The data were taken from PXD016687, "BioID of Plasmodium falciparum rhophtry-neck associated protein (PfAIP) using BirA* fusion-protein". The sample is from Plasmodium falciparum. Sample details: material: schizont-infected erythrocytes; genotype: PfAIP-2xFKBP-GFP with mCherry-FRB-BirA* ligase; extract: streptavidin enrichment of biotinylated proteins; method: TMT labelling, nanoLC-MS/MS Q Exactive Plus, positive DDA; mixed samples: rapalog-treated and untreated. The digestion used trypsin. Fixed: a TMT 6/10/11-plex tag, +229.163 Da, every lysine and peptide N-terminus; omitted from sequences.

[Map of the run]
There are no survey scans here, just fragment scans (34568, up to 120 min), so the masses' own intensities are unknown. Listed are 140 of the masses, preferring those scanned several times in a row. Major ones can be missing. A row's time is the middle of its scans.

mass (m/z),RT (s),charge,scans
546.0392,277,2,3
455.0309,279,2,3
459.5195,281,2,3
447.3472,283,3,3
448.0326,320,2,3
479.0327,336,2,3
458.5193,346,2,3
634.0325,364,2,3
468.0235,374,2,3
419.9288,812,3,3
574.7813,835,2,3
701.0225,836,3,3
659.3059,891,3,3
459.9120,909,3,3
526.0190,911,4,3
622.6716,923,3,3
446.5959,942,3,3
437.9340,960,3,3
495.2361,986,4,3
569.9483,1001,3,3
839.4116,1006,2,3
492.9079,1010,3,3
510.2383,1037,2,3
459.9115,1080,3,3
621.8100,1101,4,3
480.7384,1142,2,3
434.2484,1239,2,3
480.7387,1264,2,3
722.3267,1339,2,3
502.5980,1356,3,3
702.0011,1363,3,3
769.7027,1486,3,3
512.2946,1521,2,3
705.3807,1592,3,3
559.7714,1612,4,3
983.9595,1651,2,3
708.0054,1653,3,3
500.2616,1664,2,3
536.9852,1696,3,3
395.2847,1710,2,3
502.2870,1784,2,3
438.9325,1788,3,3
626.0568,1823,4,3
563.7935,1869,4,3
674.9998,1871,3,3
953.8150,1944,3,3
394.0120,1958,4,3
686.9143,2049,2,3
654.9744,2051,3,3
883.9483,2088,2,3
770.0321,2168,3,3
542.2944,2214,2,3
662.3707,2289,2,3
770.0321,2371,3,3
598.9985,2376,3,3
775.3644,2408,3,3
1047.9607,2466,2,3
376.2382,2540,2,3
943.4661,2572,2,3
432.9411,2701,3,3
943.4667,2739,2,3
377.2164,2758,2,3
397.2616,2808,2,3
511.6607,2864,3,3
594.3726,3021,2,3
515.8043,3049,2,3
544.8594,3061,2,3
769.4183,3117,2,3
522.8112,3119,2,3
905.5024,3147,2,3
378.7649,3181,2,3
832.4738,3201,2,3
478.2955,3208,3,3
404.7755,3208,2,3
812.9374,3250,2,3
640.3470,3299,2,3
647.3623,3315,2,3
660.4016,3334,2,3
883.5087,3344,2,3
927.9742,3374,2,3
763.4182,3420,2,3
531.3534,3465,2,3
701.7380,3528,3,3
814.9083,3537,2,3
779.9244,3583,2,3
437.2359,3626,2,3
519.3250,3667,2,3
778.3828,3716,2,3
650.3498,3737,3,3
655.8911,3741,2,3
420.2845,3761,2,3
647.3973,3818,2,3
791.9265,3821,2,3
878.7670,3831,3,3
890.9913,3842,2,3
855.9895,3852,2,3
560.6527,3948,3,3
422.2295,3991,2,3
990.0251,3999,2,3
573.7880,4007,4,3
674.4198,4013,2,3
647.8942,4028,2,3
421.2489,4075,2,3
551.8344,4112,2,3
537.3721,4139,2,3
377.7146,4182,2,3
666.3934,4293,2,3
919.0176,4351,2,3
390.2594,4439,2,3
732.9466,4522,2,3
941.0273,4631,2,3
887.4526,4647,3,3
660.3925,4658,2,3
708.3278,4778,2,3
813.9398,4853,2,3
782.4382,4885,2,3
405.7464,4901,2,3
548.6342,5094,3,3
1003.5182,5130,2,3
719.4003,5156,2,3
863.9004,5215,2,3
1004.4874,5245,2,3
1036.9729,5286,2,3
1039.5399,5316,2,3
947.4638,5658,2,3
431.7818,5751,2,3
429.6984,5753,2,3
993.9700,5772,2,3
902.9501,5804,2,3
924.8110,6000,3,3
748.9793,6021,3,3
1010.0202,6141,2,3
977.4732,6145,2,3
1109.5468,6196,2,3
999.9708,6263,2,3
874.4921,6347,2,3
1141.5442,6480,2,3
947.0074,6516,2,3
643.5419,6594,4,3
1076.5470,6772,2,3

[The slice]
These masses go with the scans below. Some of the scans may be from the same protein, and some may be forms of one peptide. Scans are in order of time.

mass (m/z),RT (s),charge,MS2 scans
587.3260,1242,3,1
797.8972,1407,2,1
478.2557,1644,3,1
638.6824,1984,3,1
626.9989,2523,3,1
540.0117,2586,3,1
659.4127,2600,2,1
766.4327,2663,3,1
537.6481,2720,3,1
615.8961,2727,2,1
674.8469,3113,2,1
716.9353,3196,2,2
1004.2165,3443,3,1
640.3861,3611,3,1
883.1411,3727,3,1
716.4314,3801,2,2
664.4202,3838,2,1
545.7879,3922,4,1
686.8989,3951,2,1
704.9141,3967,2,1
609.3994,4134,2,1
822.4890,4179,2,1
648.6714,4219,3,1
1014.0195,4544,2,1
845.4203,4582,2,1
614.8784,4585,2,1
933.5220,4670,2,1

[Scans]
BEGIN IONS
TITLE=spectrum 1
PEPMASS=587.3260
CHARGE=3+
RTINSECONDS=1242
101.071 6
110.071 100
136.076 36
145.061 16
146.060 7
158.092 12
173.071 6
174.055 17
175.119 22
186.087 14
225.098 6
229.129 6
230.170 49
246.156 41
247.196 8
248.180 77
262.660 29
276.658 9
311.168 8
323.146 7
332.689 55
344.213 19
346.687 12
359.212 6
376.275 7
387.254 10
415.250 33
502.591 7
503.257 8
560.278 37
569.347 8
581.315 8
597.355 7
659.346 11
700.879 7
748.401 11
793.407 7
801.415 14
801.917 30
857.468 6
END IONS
First choice: EVRPYHNEEK at M+1 (prob. 30%) or none of these (prob. 70%)
Protein: Uncharacterized protein (PF3D7_1227300, Q8I5E5), if the peptide is right
Peak annotations: 110.07 immonium H | 136.08 immonium Y | 230.17 cleaved tag | 359.21 b1 | 376.28 y1 | 581.32 precursor-NH3 3+ | 597.36 b3-NH3 | 700.88 y9 2+ | 748.40 y4 | 857.47 b5-NH3

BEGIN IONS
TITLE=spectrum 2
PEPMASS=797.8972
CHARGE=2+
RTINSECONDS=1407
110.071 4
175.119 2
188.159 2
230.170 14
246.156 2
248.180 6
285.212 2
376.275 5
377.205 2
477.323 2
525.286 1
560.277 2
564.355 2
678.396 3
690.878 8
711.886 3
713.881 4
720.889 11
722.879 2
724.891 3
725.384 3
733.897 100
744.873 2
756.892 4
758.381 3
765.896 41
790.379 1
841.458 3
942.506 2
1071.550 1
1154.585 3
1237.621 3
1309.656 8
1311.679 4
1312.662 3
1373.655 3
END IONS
First choice: M(ox)M(ox)ETYNSTK (prob. 90%)
Protein: Acyl-CoA synthetase (PF3D7_0731600, Q8I6Z1)
Peak annotations: 230.17 cleaved tag | 376.28 y1 | 377.21 b1 | 477.32 y2 | 564.36 y3 | 678.40 y4 | 765.90 precursor-CH4SO 2+ | 841.46 y5 | 942.51 y6 | 1071.55 y7 | 1154.59 y8-CH4SO

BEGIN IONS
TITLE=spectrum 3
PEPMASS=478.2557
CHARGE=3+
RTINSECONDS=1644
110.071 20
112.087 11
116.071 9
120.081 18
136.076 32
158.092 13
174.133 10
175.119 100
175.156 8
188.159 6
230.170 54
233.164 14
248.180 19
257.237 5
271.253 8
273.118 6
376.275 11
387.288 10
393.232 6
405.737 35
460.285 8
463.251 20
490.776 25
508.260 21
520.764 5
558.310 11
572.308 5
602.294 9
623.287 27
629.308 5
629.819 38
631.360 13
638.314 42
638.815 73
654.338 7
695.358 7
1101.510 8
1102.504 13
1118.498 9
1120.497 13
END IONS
First choice: YDDKYDR (prob. 99%)
Protein: Zinc finger Ran-binding domain-containing protein 2 (PF3D7_0408300, Q9U0K3)
Peak annotations: 112.09 immonium R-NH3 | 136.08 immonium Y | 158.09 y1-NH3 | 175.12 y1 | 230.17 cleaved tag | 273.12 y2-NH3 | 393.23 b1 | 405.74 y4 2+ | 463.25 y5 2+ | 490.78 b4 2+ | 508.26 b2 | 520.76 y6 2+ | 572.31 b5 2+ | 623.29 b3 | 629.82 b6 2+

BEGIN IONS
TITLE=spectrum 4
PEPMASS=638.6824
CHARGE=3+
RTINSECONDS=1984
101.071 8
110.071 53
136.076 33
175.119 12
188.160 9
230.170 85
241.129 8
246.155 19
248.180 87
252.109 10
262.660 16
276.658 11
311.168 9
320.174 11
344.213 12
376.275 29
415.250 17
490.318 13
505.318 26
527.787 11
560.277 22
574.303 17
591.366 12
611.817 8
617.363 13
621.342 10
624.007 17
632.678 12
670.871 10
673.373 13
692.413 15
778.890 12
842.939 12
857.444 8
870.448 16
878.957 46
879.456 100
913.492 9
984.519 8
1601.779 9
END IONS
First choice: SQEVTRYETTNK (prob. 99%)
Protein: isoleucine--tRNA ligase (PF3D7_1332900, Q8IDZ9)
Peak annotations: 101.07 immonium Q | 136.08 immonium Y | 230.17 cleaved tag | 376.28 y1 | 490.32 y2 | 574.30 b3 | 591.37 y3 | 611.82 b8 2+ | 621.34 y8 2+ | 632.68 precursor-H2O 3+ | 670.87 y9 2+ | 673.37 b4 | 692.41 y4 | 913.49 b6-NH3 | 984.52 y6

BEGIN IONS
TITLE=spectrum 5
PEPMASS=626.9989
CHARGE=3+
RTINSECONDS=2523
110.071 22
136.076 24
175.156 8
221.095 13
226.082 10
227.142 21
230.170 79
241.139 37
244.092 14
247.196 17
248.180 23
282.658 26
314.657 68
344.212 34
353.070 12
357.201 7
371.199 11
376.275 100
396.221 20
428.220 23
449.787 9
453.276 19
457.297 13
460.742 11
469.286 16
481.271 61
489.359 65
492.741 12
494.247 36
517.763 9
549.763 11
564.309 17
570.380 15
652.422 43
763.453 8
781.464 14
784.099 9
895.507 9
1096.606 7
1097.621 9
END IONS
First choice: NHM(ox)LNENEYIK (prob. 99%)
Protein: isoleucine--tRNA ligase (PF3D7_1332900, Q8IDZ9)
Peak annotations: 110.07 immonium H | 136.08 immonium Y | 226.08 NE-H2O internal | 230.17 cleaved tag | 241.14 b2 2+ | 244.09 NE internal | 314.66 b3 2+ | 344.21 b1 | 371.20 b4 2+ | 376.28 y1 | 428.22 b5 2+ | 453.28 a2 | 481.27 b2 | 489.36 y2 | 492.74 b6 2+ | 549.76 b7 2+ | 564.31 b3-CH4SO | 652.42 y3 | 763.45 y4-H2O | 781.46 y4 | 895.51 y5

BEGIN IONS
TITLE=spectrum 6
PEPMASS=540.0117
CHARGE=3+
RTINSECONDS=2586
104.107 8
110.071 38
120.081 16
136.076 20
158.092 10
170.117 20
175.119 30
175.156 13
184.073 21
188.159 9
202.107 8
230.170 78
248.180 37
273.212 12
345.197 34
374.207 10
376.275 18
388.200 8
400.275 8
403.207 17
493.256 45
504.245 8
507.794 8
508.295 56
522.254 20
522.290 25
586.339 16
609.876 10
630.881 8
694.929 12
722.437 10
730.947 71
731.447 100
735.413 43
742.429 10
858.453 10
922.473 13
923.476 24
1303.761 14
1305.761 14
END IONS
First choice: unassigned

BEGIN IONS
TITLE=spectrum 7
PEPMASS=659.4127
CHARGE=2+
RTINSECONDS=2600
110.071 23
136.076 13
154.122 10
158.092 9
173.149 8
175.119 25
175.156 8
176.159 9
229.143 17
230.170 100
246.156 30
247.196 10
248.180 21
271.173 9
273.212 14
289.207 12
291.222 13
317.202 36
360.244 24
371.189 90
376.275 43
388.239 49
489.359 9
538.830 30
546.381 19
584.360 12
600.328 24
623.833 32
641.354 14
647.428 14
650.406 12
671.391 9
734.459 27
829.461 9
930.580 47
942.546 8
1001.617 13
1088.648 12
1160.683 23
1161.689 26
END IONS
First choice: SAPVSTGIK (prob. 99%)
Protein: Histone H3 (Q27718)
Peak annotations: 230.17 cleaved tag | 289.21 a1 | 317.20 b1 | 360.24 a2 | 376.28 y1 | 388.24 b2 | 489.36 y2 | 546.38 y3 | 584.36 b4 | 647.43 y4 | 650.41 precursor-H2O 2+ | 671.39 b5 | 734.46 y5 | 829.46 b7 | 930.58 y7 | 942.55 b8 | 1001.62 y8

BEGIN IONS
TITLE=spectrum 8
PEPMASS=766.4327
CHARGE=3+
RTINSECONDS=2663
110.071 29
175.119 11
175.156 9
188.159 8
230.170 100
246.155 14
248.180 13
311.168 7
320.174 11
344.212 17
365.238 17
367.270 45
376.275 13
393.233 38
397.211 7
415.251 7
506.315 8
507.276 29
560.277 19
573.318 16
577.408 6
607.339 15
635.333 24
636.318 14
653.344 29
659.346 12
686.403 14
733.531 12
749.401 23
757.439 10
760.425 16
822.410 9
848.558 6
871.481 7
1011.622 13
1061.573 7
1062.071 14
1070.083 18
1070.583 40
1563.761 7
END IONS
First choice: NTQLANNSNVYDKK at M+1 (prob. 65%) or NTQLANN(deam)SNVYDKK (prob. 15%) or NTQLANNSN(deam)VYDKK (prob. 15%)
The 1 Da shift has two readings: isotope or deamidation.
Protein: Uncharacterized protein (PF3D7_0522100, Q8I3P2)
Peak annotations for the first candidate: 230.17 cleaved tag | 344.21 b1 | 367.27 y2 2+ | 376.28 y1 | 506.32 y4 2+ | 573.32 b3 | 686.40 b4 | 733.53 y2 | 757.44 b5 | 760.43 precursor-NH3 3+ | 848.56 y3 | 871.48 b6 | 1011.62 y4 | 1563.76 b12

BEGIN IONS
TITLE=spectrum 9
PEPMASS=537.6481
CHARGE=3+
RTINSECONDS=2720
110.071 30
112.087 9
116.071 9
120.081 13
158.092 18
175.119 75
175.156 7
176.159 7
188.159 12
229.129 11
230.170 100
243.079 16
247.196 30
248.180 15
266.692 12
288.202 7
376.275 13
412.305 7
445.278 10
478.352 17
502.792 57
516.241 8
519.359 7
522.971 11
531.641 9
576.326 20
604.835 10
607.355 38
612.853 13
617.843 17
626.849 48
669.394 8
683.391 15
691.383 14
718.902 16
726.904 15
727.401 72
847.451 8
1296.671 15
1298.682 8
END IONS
First choice: STNKDFTLAR (prob. 99%)
Protein: Sortilin (PF3D7_1451800, Q8IKV8)
Peak annotations: 112.09 immonium R-NH3 | 120.08 immonium F | 158.09 y1-NH3 | 175.12 y1 | 229.13 y2-NH3 | 230.17 cleaved tag | 445.28 b4 2+ | 502.79 b5 2+ | 531.64 precursor-H2O 3+ | 576.33 b6 2+ | 607.36 y5 | 617.84 b7-H2O 2+ | 626.85 b7 2+ | 683.39 b8 2+

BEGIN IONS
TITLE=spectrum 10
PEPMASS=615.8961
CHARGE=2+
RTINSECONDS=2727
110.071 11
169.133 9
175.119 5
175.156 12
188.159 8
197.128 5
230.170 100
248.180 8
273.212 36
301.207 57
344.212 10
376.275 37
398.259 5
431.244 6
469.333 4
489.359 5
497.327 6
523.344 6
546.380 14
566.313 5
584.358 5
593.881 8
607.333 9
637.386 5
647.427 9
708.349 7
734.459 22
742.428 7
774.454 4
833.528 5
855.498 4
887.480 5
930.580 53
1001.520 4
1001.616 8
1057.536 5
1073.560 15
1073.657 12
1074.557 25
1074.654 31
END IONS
Compared with scan 7, the neutral mass is about 87.03 Da lighter. Shared peaks include scan 7's y1, y2, y3, y4, y5 and y7. Shifted by that mass: that scan's b2 to 301.21 (b1 here), b4 to 497.33 (b3 here), b5 to 584.36 (b4 here), b7 to 742.43 (b6 here).
First choice: APVSTGIK (prob. 99%)
Protein: Histone H3 (Q27718)
Peak annotations: 169.13 PV-CO internal | 197.13 PV internal | 230.17 cleaved tag | 273.21 a1 | 301.21 b1 | 376.28 y1 | 398.26 b2 | 469.33 a3 | 489.36 y2 | 497.33 b3 | 546.38 y3 | 584.36 b4 | 647.43 y4 | 734.46 y5 | 742.43 b6 | 833.53 y6 | 930.58 y7

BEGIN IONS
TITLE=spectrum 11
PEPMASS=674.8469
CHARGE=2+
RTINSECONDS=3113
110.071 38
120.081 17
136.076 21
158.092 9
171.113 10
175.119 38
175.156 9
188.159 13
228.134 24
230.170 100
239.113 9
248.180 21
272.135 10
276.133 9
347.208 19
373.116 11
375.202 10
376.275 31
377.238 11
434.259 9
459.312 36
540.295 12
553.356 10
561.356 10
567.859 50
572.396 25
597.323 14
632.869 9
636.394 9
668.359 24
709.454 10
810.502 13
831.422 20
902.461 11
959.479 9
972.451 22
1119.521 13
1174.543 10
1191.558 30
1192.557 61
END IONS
First choice: FGYAYAGTNR (prob. 99%)
Protein: 26S proteasome regulatory subunit RPN1, putative (PF3D7_0205900, O96153)
Peak annotations: 120.08 immonium F | 136.08 immonium Y | 158.09 y1-NH3 | 175.12 y1 | 230.17 cleaved tag | 272.14 y2-NH3 | 377.24 b1 | 434.26 b2 | 597.32 b3 | 668.36 b4 | 831.42 b5 | 902.46 b6 | 959.48 b7 | 972.45 y9

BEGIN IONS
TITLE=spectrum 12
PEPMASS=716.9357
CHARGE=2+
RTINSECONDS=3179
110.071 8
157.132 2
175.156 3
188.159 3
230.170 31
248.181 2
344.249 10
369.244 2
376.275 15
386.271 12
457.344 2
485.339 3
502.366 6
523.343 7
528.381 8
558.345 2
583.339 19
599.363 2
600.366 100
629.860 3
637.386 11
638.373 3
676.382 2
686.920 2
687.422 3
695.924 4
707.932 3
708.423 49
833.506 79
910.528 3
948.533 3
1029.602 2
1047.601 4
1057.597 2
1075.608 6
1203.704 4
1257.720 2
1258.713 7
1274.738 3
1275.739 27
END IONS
First choice: RVDPVNFK (prob. 99%)
Protein: Hemoglobin subunit alpha (HBA, P01966, Bos taurus) (or a close relative), a common contaminant
Peak annotations: 230.17 cleaved tag | 376.28 y1 | 386.27 b1 | 457.34 a2 | 485.34 b2 | 523.34 y2 | 583.34 b3-NH3 | 600.37 b3 | 637.39 y3 | 707.93 precursor-H2O 2+ | 708.42 precursor-NH3 2+ | 833.51 y5 | 910.53 b6 | 948.53 y6 | 1029.60 a7 | 1047.60 y7 | 1057.60 b7

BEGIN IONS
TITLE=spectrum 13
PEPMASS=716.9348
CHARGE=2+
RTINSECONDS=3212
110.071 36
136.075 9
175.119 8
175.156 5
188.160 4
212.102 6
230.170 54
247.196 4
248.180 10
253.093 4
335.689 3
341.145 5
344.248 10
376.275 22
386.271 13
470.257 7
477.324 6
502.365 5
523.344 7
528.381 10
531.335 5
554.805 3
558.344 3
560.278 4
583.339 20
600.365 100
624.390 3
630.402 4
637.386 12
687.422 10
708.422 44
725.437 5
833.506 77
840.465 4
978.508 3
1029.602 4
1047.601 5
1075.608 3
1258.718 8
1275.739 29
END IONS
The same precursor as scan 12. The peaks in common include scan 12's b1, b3, y1, y2, y3, y5 and y7.
First choice: RVDPVNFK (prob. 98%)
Protein: Hemoglobin subunit alpha (HBA, P01966, Bos taurus) (or a close relative), a common contaminant
Peak annotations: 230.17 cleaved tag | 376.28 y1 | 386.27 b1 | 523.34 y2 | 583.34 b3-NH3 | 600.37 b3 | 637.39 y3 | 708.42 precursor-NH3 2+ | 833.51 y5 | 1047.60 y7

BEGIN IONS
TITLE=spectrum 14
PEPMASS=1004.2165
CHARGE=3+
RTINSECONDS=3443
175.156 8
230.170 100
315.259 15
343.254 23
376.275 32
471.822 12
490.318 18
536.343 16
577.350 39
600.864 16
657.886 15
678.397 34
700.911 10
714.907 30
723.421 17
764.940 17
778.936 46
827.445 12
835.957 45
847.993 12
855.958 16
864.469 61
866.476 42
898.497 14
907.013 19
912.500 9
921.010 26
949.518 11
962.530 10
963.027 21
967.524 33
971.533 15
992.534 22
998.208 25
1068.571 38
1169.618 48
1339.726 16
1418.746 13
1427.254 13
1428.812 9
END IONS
First choice: ILKEEENNQNGLTTTSTTSNK at M+1 (prob. 99%)
Protein: 26S proteasome regulatory subunit RPN1, putative (PF3D7_0205900, O96153)
Peak annotations: 230.17 cleaved tag | 315.26 a1 | 343.25 b1 | 376.28 y1 | 471.82 b4 2+ | 490.32 y2 | 536.34 b5 2+ | 577.35 y3 | 600.86 b6 2+ | 657.89 b7 2+ | 678.40 y4 | 714.91 b8 2+ | 778.94 b9 2+ | 827.45 b10-NH3 2+ | 835.96 b10 2+ | 855.96 b11-NH3 2+ | 864.47 b11 2+ | 866.48 y6 | 912.50 b12-NH3 2+ | 921.01 b12 2+ | 949.52 y7-H2O | 962.53 b13-H2O 2+ | 963.03 b13-NH3 2+ | 967.52 y7 | 971.53 b13 2+ | 998.21 precursor-NH3 3+ | 1068.57 y8 | 1169.62 y9 | 1339.73 y11 | 1428.81 b8

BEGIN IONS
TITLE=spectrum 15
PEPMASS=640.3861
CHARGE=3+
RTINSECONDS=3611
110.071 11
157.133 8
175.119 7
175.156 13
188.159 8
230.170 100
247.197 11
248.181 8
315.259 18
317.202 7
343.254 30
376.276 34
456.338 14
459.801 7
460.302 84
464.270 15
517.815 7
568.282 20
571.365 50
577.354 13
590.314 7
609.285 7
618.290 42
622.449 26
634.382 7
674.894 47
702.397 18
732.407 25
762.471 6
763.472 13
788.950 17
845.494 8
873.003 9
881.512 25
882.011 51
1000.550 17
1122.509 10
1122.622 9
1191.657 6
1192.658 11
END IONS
First choice: ILN(deam)TNVDGKEK (prob. 99%)
Protein: 40S ribosomal protein S18, putative (PF3D7_1126200, Q8IIA2)
Peak annotations: 230.17 cleaved tag | 315.26 a1 | 343.25 b1 | 376.28 y1 | 456.34 b2 | 460.30 y4 2+ | 517.82 y5 2+ | 571.37 b3 | 634.38 precursor-H2O 3+ | 674.89 y8 2+ | 732.41 y9 2+ | 788.95 y10 2+ | 1000.55 b7

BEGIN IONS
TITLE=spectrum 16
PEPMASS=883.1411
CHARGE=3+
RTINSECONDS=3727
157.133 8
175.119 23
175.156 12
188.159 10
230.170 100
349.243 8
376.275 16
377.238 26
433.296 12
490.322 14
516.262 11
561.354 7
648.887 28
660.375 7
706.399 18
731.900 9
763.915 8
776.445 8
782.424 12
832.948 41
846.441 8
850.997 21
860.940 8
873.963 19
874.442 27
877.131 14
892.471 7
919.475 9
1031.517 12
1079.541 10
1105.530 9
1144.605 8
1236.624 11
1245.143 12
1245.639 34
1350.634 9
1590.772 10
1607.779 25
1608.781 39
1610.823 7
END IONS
First choice: FISSNNVEDDKYTNQGK at M+1 (prob. 90%)
Protein: Uncharacterized protein (PF3D7_0910200, Q8I350)
Peak annotations: 230.17 cleaved tag | 349.24 a1 | 376.28 y1 | 377.24 b1 | 433.30 y2 | 490.32 b2 | 561.35 y3 | 648.89 y7 2+ | 706.40 y8 2+ | 763.92 y9 2+ | 776.45 y5 | 877.13 precursor-NH3 3+ | 892.47 b6 | 1350.63 b10

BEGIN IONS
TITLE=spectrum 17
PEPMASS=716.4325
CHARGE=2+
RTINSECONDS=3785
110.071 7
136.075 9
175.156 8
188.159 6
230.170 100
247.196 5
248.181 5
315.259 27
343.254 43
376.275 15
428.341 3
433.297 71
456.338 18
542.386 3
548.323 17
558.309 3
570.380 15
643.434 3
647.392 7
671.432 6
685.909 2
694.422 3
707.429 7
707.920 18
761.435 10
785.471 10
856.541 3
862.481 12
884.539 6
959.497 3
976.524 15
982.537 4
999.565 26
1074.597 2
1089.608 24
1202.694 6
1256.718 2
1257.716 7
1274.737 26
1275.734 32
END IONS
Relative to scan 15, the neutral mass is about 487.29 Da lighter. The peaks in common include scan 15's b1, b2 and y1.
First choice: ILNTNVDGK (prob. 99%)
Protein: 40S ribosomal protein S18, putative (PF3D7_1126200, Q8IIA2)
Peak annotations: 230.17 cleaved tag | 315.26 a1 | 343.25 b1 | 376.28 y1 | 428.34 a2 | 433.30 y2 | 456.34 b2 | 542.39 a3 | 548.32 y3 | 570.38 b3 | 643.43 a4 | 647.39 y4 | 671.43 b4 | 707.43 precursor-H2O 2+ | 707.92 precursor-NH3 2+ | 761.44 y5 | 785.47 b5 | 856.54 a6 | 862.48 y6 | 884.54 b6 | 959.50 y7-NH3 | 976.52 y7 | 982.54 b7-NH3 | 999.57 b7 | 1089.61 y8

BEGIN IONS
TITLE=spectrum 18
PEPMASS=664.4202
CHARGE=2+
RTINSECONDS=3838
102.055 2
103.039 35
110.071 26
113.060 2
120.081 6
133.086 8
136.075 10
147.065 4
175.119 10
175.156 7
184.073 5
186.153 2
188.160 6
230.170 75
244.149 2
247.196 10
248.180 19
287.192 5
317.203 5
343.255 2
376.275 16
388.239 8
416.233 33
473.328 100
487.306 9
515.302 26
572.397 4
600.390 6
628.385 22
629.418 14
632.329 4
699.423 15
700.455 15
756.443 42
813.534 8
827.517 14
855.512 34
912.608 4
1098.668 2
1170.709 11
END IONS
First choice: GEVLAGVPK (prob. 99%)
Protein: Acyl-CoA synthetase (PF3D7_0731600, Q8I6Z1)
Peak annotations: 102.06 immonium E | 230.17 cleaved tag | 287.19 b1 | 376.28 y1 | 388.24 a2 | 416.23 b2 | 473.33 y2 | 487.31 a3 | 515.30 b3 | 572.40 y3 | 600.39 a4 | 628.39 b4 | 629.42 y4 | 699.42 b5 | 700.46 y5 | 756.44 b6 | 813.53 y6 | 827.52 a7 | 855.51 b7 | 912.61 y7

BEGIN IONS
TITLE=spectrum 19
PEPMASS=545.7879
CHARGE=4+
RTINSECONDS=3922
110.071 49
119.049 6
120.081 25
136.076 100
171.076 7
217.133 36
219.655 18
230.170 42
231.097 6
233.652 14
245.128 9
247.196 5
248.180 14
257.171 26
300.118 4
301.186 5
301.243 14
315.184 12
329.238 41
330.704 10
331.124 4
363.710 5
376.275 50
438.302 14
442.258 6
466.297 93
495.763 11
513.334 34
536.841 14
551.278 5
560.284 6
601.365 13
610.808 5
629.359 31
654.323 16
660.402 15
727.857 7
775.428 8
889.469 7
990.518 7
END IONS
First choice: VHYPFSTETNDFHK (prob. 99%)
Protein: isoleucine--tRNA ligase (PF3D7_1332900, Q8IDZ9)
Peak annotations: 110.07 immonium H | 120.08 immonium F | 136.08 immonium Y | 217.13 PF-CO internal | 230.17 cleaved tag | 231.10 TE internal | 233.65 b2 2+ | 245.13 PF internal | 257.17 y2 2+ | 301.24 a1 | 315.18 b3 2+ | 329.24 b1 | 330.70 y3 2+ | 331.12 TND internal | 363.71 b4 2+ | 376.28 y1 | 438.30 a2 | 466.30 b2 | 495.76 y6 2+ | 513.33 y2 | 551.28 y7-H2O 2+ | 560.28 y7 2+ | 601.37 a3 | 610.81 y8 2+ | 629.36 b3 | 654.32 y9 2+ | 660.40 y3 | 727.86 y10 2+ | 775.43 y4 | 889.47 y5 | 990.52 y6

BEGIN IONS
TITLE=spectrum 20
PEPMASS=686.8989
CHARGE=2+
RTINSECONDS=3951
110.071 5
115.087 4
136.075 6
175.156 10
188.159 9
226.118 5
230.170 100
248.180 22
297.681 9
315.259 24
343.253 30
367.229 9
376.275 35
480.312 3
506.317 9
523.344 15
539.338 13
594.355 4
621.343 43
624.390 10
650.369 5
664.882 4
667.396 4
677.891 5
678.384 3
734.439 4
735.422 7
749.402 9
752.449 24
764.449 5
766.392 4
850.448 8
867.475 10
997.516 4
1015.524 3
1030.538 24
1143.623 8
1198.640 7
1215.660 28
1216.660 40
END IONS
First choice: IYDQTFK (prob. 99%)
Protein: isoleucine--tRNA ligase (PF3D7_1332900, Q8IDZ9)
Peak annotations: 136.08 immonium Y | 230.17 cleaved tag | 315.26 a1 | 343.25 b1 | 376.28 y1 | 506.32 b2 | 523.34 y2 | 621.34 b3 | 624.39 y3 | 677.89 precursor-H2O 2+ | 678.38 precursor-NH3 2+ | 734.44 y4-H2O | 735.42 y4-NH3 | 749.40 b4 | 752.45 y4 | 850.45 b5 | 867.48 y5 | 997.52 b6 | 1030.54 y6

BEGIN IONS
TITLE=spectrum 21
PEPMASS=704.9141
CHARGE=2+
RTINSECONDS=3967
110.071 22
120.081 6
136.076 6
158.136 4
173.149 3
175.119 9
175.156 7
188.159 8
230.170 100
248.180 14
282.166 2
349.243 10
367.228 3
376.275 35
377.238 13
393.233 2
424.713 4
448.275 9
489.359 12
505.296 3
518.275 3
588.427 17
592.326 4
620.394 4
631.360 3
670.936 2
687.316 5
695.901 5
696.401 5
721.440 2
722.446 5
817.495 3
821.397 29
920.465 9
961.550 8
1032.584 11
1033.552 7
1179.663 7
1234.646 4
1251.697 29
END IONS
First choice: FAGSNDVLK (prob. 99%)
Protein: 26S proteasome regulatory subunit RPN1, putative (PF3D7_0205900, O96153)
Peak annotations: 120.08 immonium F | 230.17 cleaved tag | 349.24 a1 | 376.28 y1 | 377.24 b1 | 448.28 b2 | 489.36 y2 | 505.30 b3 | 588.43 y3 | 592.33 b4 | 695.90 precursor-H2O 2+ | 696.40 precursor-NH3 2+ | 817.50 y5 | 821.40 b6 | 920.47 b7 | 961.55 y7 | 1032.58 y8 | 1033.55 b8

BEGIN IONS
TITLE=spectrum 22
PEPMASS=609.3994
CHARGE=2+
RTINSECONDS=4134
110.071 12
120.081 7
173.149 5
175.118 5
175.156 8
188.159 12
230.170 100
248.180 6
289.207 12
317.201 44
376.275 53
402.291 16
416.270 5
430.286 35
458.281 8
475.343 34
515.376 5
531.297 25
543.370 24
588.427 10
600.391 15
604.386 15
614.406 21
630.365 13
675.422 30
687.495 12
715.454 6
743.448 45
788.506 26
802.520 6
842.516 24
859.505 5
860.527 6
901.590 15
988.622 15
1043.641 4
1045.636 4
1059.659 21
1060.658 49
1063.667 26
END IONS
First choice: SVDVLVK (prob. 99%)
Protein: Sortilin (PF3D7_1451800, Q8IKV8)
Peak annotations: 230.17 cleaved tag | 289.21 a1 | 317.20 b1 | 376.28 y1 | 416.27 b2 | 475.34 y2 | 531.30 b3 | 588.43 y3 | 600.39 precursor-H2O 2+ | 630.37 b4 | 687.50 y4 | 715.45 a5 | 743.45 b5 | 802.52 y5 | 842.52 b6 | 901.59 y6

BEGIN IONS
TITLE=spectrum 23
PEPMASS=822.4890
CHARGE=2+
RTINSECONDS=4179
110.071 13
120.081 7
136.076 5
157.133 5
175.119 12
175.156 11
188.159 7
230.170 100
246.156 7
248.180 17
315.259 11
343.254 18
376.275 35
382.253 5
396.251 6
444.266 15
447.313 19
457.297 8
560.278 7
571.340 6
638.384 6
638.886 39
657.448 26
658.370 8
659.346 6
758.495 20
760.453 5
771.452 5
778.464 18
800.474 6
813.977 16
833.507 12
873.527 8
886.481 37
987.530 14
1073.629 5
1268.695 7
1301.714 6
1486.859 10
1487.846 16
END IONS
First choice: INNSLDTPIAK (prob. 99%)
Protein: 26S proteasome regulatory subunit RPN1, putative (PF3D7_0205900, O96153)
Peak annotations: 230.17 cleaved tag | 315.26 a1 | 343.25 b1 | 376.28 y1 | 447.31 y2 | 457.30 b2 | 571.34 b3 | 657.45 y4 | 658.37 b4 | 758.50 y5 | 771.45 b5 | 813.98 precursor-NH3 2+ | 873.53 y6 | 886.48 b6 | 987.53 b7 | 1073.63 y8 | 1268.70 b10 | 1301.71 y10

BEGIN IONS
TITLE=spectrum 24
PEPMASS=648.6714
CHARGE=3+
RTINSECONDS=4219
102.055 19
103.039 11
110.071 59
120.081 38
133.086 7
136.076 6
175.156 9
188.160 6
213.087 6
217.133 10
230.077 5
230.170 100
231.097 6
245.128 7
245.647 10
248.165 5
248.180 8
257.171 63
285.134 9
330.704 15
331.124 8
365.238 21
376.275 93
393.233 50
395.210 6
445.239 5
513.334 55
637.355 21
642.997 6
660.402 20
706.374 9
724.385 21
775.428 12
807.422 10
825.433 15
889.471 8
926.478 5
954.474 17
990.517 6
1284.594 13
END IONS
Relative to scan 19, this peptide measures about 236.13 Da lighter. Shared peaks include scan 19's y1, y2, y2 2+, y3, y3 2+, y4, y5 and y6. Moved by the same mass: scan 19's b3 to 393.23 (b1 here).
First choice: YPFSTETNDFHK (prob. 99%)
Protein: isoleucine--tRNA ligase (PF3D7_1332900, Q8IDZ9)
Peak annotations: 102.06 immonium E | 110.07 immonium H | 120.08 immonium F | 136.08 immonium Y | 213.09 TE-H2O internal | 217.13 PF-CO internal | 230.08 ND internal | 230.17 cleaved tag | 231.10 TE internal | 245.13 PF internal | 257.17 y2 2+ | 285.13 FH internal | 330.70 y3 2+ | 331.12 TND internal | 365.24 a1 | 376.28 y1 | 393.23 b1 | 445.24 y5 2+ | 513.33 y2 | 637.36 b3 | 643.00 precursor-NH3 3+ | 660.40 y3 | 706.37 b4-H2O | 724.39 b4 | 775.43 y4 | 807.42 b5-H2O | 825.43 b5 | 889.47 y5 | 926.48 a6 | 954.47 b6 | 990.52 y6 | 1284.59 b9

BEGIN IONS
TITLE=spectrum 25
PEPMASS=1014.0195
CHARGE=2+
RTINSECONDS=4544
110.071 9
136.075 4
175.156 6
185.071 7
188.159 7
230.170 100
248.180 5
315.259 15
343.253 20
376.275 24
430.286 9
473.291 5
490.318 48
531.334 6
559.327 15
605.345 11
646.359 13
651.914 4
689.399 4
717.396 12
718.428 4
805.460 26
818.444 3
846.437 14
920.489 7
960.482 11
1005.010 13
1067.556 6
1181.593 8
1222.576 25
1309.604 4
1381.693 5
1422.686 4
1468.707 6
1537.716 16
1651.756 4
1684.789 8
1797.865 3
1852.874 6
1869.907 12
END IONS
First choice: LSESAENFDSLDNK (prob. 99%)
Protein: 26S proteasome regulatory subunit RPN7, putative (PF3D7_1129200, Q8II71)
Peak annotations: 230.17 cleaved tag | 315.26 a1 | 343.25 b1 | 376.28 y1 | 430.29 b2 | 473.29 y2-NH3 | 490.32 y2 | 531.33 a3 | 559.33 b3 | 605.35 y3 | 646.36 b4 | 689.40 a5 | 717.40 b5 | 718.43 y4 | 805.46 y5 | 818.44 a6 | 846.44 b6 | 920.49 y6 | 960.48 b7 | 1005.01 precursor-H2O 2+ | 1067.56 y7 | 1181.59 y8 | 1222.58 b9 | 1309.60 b10 | 1422.69 b11 | 1468.71 y11 | 1537.72 b12 | 1651.76 b13 | 1684.79 y13

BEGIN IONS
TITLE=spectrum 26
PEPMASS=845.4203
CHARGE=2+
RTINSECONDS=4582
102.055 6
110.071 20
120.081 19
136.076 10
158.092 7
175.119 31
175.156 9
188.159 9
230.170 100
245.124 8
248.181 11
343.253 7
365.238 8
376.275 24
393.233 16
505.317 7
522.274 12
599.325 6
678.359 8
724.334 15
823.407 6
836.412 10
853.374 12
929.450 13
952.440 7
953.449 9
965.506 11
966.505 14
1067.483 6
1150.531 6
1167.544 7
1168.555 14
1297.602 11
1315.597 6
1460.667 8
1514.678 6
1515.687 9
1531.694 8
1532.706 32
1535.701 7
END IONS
First choice: YESDEVNTFLSR at M+1 (prob. 75%) or YESDEVN(deam)TFLSR (prob. 25%)
The 1 Da shift has two readings: isotope or deamidation.
Protein: Sortilin (PF3D7_1451800, Q8IKV8)
Peak annotations for the first candidate: 102.06 immonium E | 120.08 immonium F | 136.08 immonium Y | 158.09 y1-NH3 | 175.12 y1 | 230.17 cleaved tag | 245.12 y2-NH3 | 365.24 a1 | 393.23 b1 | 522.27 b2 | 724.33 b4 | 836.41 precursor-NH3 2+ | 853.37 b5 | 952.44 b6 | 953.45 b6 13C | 965.51 y8 | 966.51 y8 13C | 1167.54 b8 | 1168.56 b8 13C

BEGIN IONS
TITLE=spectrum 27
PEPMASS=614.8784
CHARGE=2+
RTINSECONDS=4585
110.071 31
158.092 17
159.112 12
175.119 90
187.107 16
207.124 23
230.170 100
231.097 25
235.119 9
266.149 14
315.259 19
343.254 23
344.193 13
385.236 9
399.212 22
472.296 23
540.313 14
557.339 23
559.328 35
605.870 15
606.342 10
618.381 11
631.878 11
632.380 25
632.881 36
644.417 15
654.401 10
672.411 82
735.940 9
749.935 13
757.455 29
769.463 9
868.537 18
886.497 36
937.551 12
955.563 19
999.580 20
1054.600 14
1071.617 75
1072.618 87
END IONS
First choice: LESLPVSVR (prob. 99%)
Protein: 26S proteasome regulatory subunit RPN1, putative (PF3D7_0205900, O96153)
Peak annotations: 158.09 y1-NH3 | 159.11 VS-CO internal | 175.12 y1 | 187.11 VS internal | 230.17 cleaved tag | 315.26 a1 | 343.25 b1 | 344.19 y3-NH3 | 472.30 b2 | 540.31 y5-NH3 | 557.34 y5 | 559.33 b3 | 605.87 precursor-H2O 2+ | 644.42 a4 | 654.40 b4-H2O | 672.41 b4 | 757.46 y7 | 769.46 b5 | 868.54 b6 | 886.50 y8 | 937.55 b7-H2O | 955.56 b7

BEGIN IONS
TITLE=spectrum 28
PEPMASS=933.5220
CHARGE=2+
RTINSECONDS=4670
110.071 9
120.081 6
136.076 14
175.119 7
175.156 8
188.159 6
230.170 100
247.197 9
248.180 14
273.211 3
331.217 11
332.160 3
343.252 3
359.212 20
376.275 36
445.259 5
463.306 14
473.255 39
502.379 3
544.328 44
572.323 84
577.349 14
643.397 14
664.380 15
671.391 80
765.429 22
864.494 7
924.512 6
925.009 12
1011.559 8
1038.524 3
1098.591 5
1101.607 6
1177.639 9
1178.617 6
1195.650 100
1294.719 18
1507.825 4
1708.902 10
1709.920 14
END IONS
First choice: ENVVPSFVTSNSK (prob. 99%)
Protein: Uncharacterized protein (PF3D7_0621100, C6KT49)
Peak annotations: 120.08 immonium F | 230.17 cleaved tag | 331.22 a1 | 332.16 PSF internal | 359.21 b1 | 376.28 y1 | 445.26 a2 | 463.31 y2 | 473.26 b2 | 544.33 a3 | 572.32 b3 | 577.35 y3 | 643.40 a4 | 664.38 y4 | 671.39 b4 | 765.43 y5 | 864.49 y6 | 924.51 precursor-H2O 2+ | 925.01 precursor-NH3 2+ | 1011.56 y7 | 1098.59 y8 | 1101.61 b8 | 1177.64 y9-H2O | 1178.62 y9-NH3 | 1195.65 y9 | 1294.72 y10 | 1507.83 y12

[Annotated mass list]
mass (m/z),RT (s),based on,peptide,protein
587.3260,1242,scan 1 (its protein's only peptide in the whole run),EVRPYHNEEK at M+1 (only a guess),"Uncharacterized protein (Q8I5E5), if the peptide is right (rests on one peptide)"
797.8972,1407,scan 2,M(ox)M(ox)ETYNSTK,Acyl-CoA synthetase (Q8I6Z1)
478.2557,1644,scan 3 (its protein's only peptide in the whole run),YDDKYDR,Zinc finger Ran-binding domain-containing protein 2 (Q9U0K3) (rests on one peptide)
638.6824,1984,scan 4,SQEVTRYETTNK,isoleucine--tRNA ligase (Q8IDZ9)
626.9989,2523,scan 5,NHM(ox)LNENEYIK,isoleucine--tRNA ligase (Q8IDZ9)
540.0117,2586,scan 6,unknown,-
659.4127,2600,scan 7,SAPVSTGIK,Histone H3 (Q27718)
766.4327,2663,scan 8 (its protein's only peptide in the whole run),NTQLANNSNVYDKK at M+1 (uncertain),Uncharacterized protein (Q8I3P2) (rests on one peptide)
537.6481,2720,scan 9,STNKDFTLAR,Sortilin (Q8IKV8)
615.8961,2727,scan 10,APVSTGIK,Histone H3 (Q27718)
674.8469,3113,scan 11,FGYAYAGTNR,"26S proteasome regulatory subunit RPN1, putative (O96153)"
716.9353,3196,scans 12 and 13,RVDPVNFK,"HBA of Bos taurus (or a close relative), a contaminant"
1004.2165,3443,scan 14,ILKEEENNQNGLTTTSTTSNK at M+1,"26S proteasome regulatory subunit RPN1, putative (O96153)"
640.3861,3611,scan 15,ILN(deam)TNVDGKEK,"40S ribosomal protein S18, putative (Q8IIA2)"
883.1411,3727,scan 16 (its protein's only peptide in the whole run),FISSNNVEDDKYTNQGK at M+1,Uncharacterized protein (Q8I350) (rests on one peptide)
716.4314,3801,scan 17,ILNTNVDGK,"40S ribosomal protein S18, putative (Q8IIA2)"
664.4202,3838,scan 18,GEVLAGVPK,Acyl-CoA synthetase (Q8I6Z1)
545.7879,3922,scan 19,VHYPFSTETNDFHK,isoleucine--tRNA ligase (Q8IDZ9)
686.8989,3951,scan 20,IYDQTFK,isoleucine--tRNA ligase (Q8IDZ9)
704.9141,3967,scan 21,FAGSNDVLK,"26S proteasome regulatory subunit RPN1, putative (O96153)"
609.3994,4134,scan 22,SVDVLVK,Sortilin (Q8IKV8)
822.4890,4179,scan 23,INNSLDTPIAK,"26S proteasome regulatory subunit RPN1, putative (O96153)"
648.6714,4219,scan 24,YPFSTETNDFHK,isoleucine--tRNA ligase (Q8IDZ9)
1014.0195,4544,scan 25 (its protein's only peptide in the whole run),LSESAENFDSLDNK,"26S proteasome regulatory subunit RPN7, putative (Q8II71) (rests on one peptide)"
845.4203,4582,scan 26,YESDEVNTFLSR at M+1 (uncertain),Sortilin (Q8IKV8)
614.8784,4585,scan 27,LESLPVSVR,"26S proteasome regulatory subunit RPN1, putative (O96153)"
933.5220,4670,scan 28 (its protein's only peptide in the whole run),ENVVPSFVTSNSK,Uncharacterized protein (C6KT49) (rests on one peptide)

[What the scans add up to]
- Scans 2 and 18: 2 peptides of Acyl-CoA synthetase (PF3D7_0731600, Q8I6Z1). These scans cover residues 378-386 and 670-678 of its 811 residues.
- Scans 4, 5, 19, 20 and 24: 5 peptides of isoleucine--tRNA ligase (PF3D7_1332900, Q8IDZ9). These scans cover residues 720-733, 847-858 and 1213-1230 of its 1272 residues.
- Scans 7 and 10: 2 peptides of Histone H3 (Q27718). These scans cover residues 29-37 of its 136 residues.
- Scans 9, 22 and 26: 3 peptides of Sortilin (PF3D7_1451800, Q8IKV8). These scans cover residues 281-287, 526-537 and 859-868 of its 895 residues.
- Scans 11, 14, 21, 23 and 27: 5 peptides of 26S proteasome regulatory subunit RPN1, putative (PF3D7_0205900, O96153). These scans cover residues 162-182, 494-503, 557-567, 611-619 and 891-899 of its 966 residues.
- Scans 15 and 17: 2 peptides of 40S ribosomal protein S18, putative (PF3D7_1126200, Q8IIA2). These scans cover residues 17-27 of its 156 residues.